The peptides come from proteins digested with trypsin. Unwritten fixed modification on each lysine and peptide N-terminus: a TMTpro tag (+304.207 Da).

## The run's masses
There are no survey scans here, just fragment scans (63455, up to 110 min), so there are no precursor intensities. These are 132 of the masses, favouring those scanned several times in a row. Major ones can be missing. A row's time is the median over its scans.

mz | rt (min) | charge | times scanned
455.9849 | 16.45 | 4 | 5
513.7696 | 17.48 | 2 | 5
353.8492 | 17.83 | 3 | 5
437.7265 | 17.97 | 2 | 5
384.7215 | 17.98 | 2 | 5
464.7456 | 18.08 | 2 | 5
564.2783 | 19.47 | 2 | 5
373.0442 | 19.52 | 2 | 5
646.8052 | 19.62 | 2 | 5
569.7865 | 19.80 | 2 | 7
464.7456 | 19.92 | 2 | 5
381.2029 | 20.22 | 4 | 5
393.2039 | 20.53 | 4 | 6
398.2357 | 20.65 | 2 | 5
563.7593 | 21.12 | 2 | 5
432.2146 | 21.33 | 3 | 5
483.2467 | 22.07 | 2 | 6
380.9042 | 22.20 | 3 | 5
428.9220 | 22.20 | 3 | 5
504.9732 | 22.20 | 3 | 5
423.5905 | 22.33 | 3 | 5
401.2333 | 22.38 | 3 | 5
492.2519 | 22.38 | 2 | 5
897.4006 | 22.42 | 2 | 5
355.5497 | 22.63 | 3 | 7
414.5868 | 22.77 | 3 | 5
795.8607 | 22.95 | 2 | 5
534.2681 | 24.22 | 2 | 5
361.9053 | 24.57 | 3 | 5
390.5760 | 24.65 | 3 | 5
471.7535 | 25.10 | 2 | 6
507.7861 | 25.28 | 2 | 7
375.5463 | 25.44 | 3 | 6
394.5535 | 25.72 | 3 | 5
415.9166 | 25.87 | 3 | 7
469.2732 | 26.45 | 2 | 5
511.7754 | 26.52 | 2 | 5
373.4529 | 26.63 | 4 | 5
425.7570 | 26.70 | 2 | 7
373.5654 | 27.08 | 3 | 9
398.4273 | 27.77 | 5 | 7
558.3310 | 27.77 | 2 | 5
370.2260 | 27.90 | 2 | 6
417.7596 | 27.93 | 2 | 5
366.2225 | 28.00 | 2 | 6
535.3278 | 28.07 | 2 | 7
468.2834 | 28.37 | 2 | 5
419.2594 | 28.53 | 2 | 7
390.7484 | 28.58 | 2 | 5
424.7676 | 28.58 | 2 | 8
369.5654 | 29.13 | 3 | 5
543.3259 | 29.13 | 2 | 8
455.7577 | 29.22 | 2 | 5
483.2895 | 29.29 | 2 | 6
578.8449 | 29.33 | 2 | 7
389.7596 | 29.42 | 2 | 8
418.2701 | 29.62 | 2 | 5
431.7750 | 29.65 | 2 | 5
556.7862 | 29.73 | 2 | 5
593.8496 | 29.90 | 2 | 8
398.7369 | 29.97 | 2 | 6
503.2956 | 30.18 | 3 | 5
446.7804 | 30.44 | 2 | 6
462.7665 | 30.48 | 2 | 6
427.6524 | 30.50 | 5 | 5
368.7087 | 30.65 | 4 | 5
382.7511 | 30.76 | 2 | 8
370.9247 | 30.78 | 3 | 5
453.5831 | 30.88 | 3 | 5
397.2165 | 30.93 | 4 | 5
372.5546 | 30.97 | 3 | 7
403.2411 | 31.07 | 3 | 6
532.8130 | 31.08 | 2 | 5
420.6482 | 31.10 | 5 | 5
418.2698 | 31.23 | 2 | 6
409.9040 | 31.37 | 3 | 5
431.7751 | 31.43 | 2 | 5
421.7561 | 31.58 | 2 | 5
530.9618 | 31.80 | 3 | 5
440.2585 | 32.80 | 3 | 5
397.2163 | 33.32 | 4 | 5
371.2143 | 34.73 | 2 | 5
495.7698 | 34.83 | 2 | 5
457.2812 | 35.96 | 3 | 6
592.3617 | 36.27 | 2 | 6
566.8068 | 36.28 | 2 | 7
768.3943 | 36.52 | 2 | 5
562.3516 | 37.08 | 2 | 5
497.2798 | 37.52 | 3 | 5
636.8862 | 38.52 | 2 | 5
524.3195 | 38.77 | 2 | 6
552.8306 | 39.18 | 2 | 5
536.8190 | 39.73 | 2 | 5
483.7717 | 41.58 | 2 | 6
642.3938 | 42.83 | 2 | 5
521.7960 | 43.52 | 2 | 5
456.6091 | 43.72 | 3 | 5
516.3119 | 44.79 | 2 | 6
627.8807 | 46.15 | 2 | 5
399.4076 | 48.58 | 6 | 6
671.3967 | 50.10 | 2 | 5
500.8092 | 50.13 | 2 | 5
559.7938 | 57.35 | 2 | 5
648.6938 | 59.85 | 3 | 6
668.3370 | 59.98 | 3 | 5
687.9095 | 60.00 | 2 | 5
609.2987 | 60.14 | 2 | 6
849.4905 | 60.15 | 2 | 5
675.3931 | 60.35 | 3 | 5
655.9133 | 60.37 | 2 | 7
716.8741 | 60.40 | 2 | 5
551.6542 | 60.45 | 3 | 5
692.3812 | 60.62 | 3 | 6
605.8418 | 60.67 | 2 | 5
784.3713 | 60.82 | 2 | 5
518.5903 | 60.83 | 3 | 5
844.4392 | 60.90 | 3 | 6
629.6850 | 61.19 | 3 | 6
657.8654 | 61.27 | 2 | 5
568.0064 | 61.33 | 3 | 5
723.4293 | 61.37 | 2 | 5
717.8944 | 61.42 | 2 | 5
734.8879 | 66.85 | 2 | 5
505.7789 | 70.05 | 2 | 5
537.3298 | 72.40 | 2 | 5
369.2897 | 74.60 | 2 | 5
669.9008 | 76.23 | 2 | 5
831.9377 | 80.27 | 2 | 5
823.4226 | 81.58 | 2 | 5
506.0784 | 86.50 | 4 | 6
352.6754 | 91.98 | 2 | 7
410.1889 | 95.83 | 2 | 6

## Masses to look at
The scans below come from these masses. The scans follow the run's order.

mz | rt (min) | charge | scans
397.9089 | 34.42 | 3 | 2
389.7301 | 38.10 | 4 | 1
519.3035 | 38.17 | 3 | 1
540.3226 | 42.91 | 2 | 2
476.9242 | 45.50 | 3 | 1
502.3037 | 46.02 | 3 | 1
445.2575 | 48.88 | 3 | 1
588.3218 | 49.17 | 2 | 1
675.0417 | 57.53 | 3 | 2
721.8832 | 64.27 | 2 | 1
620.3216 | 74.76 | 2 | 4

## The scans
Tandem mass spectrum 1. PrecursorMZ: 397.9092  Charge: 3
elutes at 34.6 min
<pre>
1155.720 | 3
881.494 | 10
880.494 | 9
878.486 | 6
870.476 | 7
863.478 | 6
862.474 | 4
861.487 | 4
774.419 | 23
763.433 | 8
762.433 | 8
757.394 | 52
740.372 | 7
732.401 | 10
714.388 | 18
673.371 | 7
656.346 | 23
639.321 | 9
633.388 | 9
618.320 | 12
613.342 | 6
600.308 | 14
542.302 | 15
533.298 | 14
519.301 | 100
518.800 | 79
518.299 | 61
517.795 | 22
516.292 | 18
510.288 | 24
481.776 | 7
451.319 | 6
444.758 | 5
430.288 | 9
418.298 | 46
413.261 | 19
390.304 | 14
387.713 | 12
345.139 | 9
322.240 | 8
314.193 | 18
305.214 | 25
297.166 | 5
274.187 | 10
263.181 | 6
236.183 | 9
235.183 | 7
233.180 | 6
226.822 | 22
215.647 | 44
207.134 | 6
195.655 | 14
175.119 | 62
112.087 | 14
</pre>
Marked peaks: 112.09 immonium R-NH3 | 175.12 y1 | 207.13 y3-NH3^2 | 215.65 y3^2 | 305.21 intact tag | 314.19 y2-NH3 | 345.14 internal TNE | 387.71 y6^2 | 390.30 a1 | 413.26 y3-NH3 | 418.30 b1 | 430.29 y3 | 542.30 y4-NH3 | 633.39 b3 | 656.35 y5-NH3 | 673.37 y5 | 757.39 y6-NH3 | 762.43 b4 | 774.42 y6
Proposed peptides:
#1 ITNEVRR (0.90)

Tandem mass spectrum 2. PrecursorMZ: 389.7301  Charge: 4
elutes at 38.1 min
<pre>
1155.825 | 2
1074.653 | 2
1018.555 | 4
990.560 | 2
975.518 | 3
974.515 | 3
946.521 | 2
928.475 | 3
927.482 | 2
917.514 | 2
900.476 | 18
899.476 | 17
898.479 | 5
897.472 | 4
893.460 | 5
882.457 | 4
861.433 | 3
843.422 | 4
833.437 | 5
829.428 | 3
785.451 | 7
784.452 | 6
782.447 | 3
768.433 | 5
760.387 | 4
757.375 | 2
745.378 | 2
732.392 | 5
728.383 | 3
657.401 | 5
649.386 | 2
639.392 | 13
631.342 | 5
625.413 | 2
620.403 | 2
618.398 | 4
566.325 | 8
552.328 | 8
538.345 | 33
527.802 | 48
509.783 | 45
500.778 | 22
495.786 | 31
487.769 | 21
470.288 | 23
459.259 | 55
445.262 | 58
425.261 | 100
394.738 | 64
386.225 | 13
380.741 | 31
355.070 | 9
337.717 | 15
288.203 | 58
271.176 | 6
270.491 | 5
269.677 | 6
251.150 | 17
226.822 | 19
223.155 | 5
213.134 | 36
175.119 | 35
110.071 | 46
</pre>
Marked peaks: 110.07 immonium H | 175.12 y1 | 213.13 y3^2 | 223.16 internal LH-CO | 251.15 internal LH | 269.68 y4^2 | 271.18 y2-NH3 | 288.20 y2 | 337.72 b3^2 | 386.23 b4-NH3^2 | 394.74 b4^2 | 425.26 y3 | 459.26 b5^2 | 500.78 b6-H2O^2 | 509.78 b6^2 | 538.35 y4 | 566.33 b7^2 | 639.39 y5 | 657.40 b3-NH3 | 768.43 y6 | 917.51 b5 | 990.56 a6 | 1018.56 b6
Proposed peptides:
#1 RVNNETLHLR (0.99)

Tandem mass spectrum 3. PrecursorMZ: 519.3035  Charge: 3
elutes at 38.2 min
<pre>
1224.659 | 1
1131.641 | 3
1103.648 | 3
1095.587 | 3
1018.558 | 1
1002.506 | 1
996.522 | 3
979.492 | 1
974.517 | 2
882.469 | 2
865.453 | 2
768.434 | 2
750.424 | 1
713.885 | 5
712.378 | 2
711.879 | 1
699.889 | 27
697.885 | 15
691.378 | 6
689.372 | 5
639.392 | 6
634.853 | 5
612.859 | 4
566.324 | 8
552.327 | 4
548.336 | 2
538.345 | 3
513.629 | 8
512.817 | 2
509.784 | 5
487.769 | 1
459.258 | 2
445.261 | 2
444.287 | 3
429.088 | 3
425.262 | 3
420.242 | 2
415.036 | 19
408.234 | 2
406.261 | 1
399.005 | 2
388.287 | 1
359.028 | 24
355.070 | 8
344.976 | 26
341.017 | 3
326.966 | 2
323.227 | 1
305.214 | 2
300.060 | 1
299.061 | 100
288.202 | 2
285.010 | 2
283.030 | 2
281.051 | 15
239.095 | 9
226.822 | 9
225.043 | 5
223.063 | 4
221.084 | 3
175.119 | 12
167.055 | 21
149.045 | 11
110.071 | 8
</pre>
Same neutral mass as scan 2, in a different charge state and at about the same time. Shared peaks include scan 2's b6^2, b7^2, y1, y2, y3, y4, y5 and y6.
Marked peaks: 110.07 immonium H | 175.12 y1 | 288.20 y2 | 305.21 intact tag | 408.23 y3-NH3 | 425.26 y3 | 459.26 b5^2 | 509.78 b6^2 | 513.63 precursor-NH3^3 | 538.35 y4 | 566.32 b7^2 | 634.85 b8^2 | 639.39 y5 | 750.42 y6-H2O | 768.43 y6 | 865.45 y7-NH3 | 882.47 y7 | 979.49 y8-NH3 | 996.52 y8 | 1018.56 b6 | 1095.59 y9 | 1103.65 a7 | 1131.64 b7
Proposed peptides:
#1 RVNNETLHLR (0.99)

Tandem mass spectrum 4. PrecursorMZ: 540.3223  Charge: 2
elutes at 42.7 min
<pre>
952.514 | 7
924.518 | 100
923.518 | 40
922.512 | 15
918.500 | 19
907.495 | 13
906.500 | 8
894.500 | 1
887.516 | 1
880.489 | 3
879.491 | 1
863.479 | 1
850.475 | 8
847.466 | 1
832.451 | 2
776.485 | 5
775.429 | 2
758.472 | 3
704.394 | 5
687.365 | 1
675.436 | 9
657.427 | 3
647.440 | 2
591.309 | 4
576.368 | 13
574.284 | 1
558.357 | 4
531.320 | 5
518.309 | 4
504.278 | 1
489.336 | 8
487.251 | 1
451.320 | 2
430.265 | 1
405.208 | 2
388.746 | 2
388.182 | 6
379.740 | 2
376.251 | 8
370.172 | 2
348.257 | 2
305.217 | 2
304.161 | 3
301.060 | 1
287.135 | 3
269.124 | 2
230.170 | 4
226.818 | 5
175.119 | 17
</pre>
Marked peaks: 175.12 y1 | 287.14 y2-NH3 | 304.16 y2 | 305.22 intact tag | 348.26 a1 | 376.25 b1 | 388.18 y3-NH3 | 405.21 y3 | 487.25 y4-NH3 | 489.34 b2 | 504.28 y4 | 531.32 precursor-H2O^2 | 558.36 b3-H2O | 574.28 y5-NH3 | 576.37 b3 | 591.31 y5 | 647.44 a4 | 657.43 b4-H2O | 675.44 b4 | 687.37 y6-NH3 | 704.39 y6 | 758.47 b5-H2O | 776.49 b5 | 887.52 b6-H2O
Proposed peptides:
#1 AISVTER (0.99)

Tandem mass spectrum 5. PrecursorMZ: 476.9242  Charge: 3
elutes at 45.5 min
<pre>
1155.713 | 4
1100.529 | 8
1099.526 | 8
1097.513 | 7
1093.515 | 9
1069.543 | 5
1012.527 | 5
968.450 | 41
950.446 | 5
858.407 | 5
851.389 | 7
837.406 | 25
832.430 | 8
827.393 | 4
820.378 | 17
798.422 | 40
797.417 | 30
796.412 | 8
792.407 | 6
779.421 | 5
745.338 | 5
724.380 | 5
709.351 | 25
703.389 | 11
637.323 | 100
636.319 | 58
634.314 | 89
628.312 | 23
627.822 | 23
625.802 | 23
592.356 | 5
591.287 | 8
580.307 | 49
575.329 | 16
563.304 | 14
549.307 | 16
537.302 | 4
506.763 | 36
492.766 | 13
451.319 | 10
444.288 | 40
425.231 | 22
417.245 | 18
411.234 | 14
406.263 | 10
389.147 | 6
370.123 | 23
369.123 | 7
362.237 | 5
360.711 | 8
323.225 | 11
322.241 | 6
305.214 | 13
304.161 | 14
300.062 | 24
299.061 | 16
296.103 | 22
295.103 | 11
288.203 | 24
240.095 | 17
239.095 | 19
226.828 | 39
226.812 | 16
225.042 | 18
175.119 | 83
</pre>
Marked peaks: 175.12 y1 | 304.16 y2 | 305.21 intact tag | 360.71 b3^2 | 389.15 internal MQE | 417.25 y3 | 425.23 b4^2 | 506.76 b5^2 | 563.30 b6^2 | 575.33 b2-NH3 | 580.31 y4 | 592.36 b2 | 627.82 b7^2 | 703.39 b3-NH3 | 709.35 y5 | 820.38 y6-NH3 | 832.43 b4-NH3 | 837.41 y6 | 950.45 y7-H2O | 968.45 y7 | 1012.53 b5
Proposed peptides:
#1 RMQEYLER (0.99)

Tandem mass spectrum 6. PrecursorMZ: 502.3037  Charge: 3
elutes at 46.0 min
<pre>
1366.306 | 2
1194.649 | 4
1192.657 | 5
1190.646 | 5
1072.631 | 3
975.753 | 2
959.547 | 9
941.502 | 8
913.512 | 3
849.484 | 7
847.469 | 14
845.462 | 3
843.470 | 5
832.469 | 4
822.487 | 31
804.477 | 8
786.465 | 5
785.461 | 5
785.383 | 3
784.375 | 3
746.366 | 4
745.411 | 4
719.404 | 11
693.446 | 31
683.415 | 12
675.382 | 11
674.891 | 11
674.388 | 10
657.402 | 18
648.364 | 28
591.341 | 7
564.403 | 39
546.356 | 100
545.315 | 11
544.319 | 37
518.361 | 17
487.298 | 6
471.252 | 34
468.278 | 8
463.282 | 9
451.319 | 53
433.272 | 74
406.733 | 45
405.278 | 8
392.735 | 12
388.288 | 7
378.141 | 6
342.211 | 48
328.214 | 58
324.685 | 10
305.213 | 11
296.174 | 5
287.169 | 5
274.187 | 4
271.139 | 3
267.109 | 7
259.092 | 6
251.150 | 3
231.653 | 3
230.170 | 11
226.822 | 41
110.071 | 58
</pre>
Marked peaks: 110.07 immonium H | 251.15 internal LH | 259.09 internal EE | 267.11 internal HE | 305.21 intact tag | 342.21 b3^2 | 405.28 a1 | 406.73 b4^2 | 433.27 b1 | 451.32 y1 | 471.25 b5^2 | 518.36 a2 | 546.36 b2 | 564.40 y2 | 683.42 b3 | 693.45 y3 | 804.48 y4-H2O | 822.49 y4 | 941.50 b5 | 959.55 y5 | 1072.63 y6
Proposed peptides:
#1 QLHEELK (0.99)
Probably mixed in: GTQGAQLGGVGVR/3 at m/z 501.96, with 274.19 y2 | 463.28 b2 | 487.30 y5 | 544.32 y6 | 591.34 b3 | 648.36 b4 | 657.40 y7 | 719.40 b5 | 785.46 y8

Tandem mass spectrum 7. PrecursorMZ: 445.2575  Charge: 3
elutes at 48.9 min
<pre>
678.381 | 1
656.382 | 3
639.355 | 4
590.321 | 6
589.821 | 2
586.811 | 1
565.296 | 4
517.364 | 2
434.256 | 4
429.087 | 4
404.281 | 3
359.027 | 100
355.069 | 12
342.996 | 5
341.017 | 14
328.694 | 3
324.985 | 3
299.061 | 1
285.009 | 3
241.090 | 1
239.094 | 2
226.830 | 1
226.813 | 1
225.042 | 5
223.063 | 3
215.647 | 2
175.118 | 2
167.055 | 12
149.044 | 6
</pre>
Marked peaks: 175.12 y1 | 215.65 y3^2 | 328.69 y5^2 | 434.26 b1 | 565.30 b2 | 639.36 y5-NH3 | 656.38 y5 | 678.38 b3
Proposed peptides:
#1 EMLPEVRR (0.90)

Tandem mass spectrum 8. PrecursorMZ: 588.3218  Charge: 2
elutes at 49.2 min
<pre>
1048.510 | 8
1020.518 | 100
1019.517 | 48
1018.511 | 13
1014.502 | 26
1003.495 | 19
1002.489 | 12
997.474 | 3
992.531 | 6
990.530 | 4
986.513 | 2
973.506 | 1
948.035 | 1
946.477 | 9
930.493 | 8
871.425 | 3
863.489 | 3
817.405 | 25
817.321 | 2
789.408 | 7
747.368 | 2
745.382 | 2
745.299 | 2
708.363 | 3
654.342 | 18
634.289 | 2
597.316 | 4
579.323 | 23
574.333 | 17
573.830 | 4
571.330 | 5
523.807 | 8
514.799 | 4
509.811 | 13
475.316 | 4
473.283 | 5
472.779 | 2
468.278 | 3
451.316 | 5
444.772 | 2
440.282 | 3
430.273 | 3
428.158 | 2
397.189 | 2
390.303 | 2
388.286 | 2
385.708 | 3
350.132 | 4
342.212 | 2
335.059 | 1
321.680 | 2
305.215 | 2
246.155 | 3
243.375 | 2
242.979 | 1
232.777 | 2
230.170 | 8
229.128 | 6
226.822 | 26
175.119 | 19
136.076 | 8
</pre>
Marked peaks: 136.08 immonium Y | 175.12 y1 | 229.13 y2-NH3 | 246.16 y2 | 305.22 intact tag | 342.21 y3-NH3 | 350.13 internal EGY | 440.28 a1 | 468.28 b1 | 579.32 y5 | 597.32 b2 | 654.34 b3 | 708.36 y6 | 789.41 a4 | 817.41 b4 | 930.49 b5
Proposed peptides:
#1 YEGYIAR (0.98)

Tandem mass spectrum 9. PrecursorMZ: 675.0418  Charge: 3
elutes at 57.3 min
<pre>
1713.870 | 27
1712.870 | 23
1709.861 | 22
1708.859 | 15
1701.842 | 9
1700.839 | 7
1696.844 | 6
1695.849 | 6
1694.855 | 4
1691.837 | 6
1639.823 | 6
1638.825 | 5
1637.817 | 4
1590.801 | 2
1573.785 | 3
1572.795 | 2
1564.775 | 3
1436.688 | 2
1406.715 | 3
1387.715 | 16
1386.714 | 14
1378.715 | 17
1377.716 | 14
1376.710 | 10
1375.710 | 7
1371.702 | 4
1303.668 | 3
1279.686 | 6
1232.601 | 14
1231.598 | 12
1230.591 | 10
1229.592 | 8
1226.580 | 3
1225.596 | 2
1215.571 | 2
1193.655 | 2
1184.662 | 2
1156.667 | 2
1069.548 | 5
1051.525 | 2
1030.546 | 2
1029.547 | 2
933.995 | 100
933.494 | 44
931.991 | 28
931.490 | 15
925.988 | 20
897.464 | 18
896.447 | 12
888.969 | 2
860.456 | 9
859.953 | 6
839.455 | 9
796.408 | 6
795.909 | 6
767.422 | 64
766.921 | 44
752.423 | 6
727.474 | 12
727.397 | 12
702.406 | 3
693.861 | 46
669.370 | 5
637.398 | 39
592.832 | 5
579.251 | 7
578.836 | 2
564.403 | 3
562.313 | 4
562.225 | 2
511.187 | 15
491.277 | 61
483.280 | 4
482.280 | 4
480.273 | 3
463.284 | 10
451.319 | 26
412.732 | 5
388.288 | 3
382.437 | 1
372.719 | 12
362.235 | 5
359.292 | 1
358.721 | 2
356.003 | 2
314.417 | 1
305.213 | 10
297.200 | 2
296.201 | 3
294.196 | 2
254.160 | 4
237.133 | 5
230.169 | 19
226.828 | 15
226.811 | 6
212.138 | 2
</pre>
Marked peaks: 305.21 intact tag | 362.24 b1 | 372.72 b4^2 | 412.73 b5-NH3^2 | 451.32 y1 | 463.28 a2 | 491.28 b2 | 592.83 b8^2 | 637.40 y2 | 669.37 precursor-NH3^3 | 693.86 b10^2 | 727.40 b4-NH3 | 752.42 y3 | 766.92 y10^2 | 767.42 y10^2+i | 839.46 y4 | 1069.55 y6 | 1156.67 a8 | 1184.66 b8 | 1279.69 y8 | 1386.71 b10 | 1387.72 b10+i | 1572.80 b11 | 1573.79 b11+i
Proposed peptides:
#1 GEPRPLTESDWK (0.99)

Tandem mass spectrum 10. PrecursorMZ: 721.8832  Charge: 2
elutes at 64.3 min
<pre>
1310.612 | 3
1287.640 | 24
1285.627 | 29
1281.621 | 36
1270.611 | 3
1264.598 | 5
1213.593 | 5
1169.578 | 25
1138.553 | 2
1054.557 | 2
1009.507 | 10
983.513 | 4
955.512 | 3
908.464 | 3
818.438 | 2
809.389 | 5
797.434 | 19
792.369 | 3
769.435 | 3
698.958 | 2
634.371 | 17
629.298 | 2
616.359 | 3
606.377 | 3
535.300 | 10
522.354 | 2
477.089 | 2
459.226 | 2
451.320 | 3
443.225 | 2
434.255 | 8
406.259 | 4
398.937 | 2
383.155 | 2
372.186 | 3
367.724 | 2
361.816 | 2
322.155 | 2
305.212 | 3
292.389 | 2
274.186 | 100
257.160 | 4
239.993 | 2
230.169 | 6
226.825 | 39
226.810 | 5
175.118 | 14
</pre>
Marked peaks: 175.12 y1 | 257.16 y2-NH3 | 274.19 y2 | 305.21 intact tag | 372.19 y3-NH3 | 406.26 a1 | 434.26 b1 | 443.23 y4-NH3 | 535.30 b2 | 606.38 a3 | 616.36 b3-H2O | 629.30 y5-NH3 | 634.37 b3 | 769.44 a4 | 792.37 y6-NH3 | 797.43 b4 | 809.39 y6 | 908.46 y7 | 955.51 a5 | 983.51 b5 | 1009.51 y8 | 1054.56 b6 | 1169.58 b7
Proposed peptides:
#1 ETVYWADVR (0.99)

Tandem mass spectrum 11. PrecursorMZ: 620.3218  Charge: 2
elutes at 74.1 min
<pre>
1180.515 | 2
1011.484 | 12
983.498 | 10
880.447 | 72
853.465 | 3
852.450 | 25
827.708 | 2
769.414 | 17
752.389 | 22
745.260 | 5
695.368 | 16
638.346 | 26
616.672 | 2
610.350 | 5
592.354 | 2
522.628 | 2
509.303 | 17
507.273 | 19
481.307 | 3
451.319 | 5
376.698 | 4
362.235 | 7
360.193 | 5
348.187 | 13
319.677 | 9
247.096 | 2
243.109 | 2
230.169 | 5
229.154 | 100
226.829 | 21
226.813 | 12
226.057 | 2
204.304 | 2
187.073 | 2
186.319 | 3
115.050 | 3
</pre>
Marked peaks: 115.05 internal GG | 187.07 internal EG | 229.15 y2 | 243.11 internal GGQ | 360.19 y3 | 362.24 b1 | 481.31 a2 | 509.30 b2 | 610.35 a3 | 638.35 b3 | 695.37 b4 | 752.39 b5 | 852.45 a6 | 880.45 b6 | 983.50 a7 | 1011.48 b7
Proposed peptides:
#1 GFEGGQMPL (0.99)

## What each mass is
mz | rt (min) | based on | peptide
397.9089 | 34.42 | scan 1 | ITNEVRR
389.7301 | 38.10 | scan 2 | RVNNETLHLR
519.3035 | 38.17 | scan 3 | RVNNETLHLR
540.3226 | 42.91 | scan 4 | AISVTER
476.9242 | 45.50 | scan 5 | RMQEYLER
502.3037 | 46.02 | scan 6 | QLHEELK
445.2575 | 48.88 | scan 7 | EMLPEVRR
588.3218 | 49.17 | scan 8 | YEGYIAR
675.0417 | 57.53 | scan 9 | GEPRPLTESDWK
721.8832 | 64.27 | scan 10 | ETVYWADVR
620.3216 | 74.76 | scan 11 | GFEGGQMPL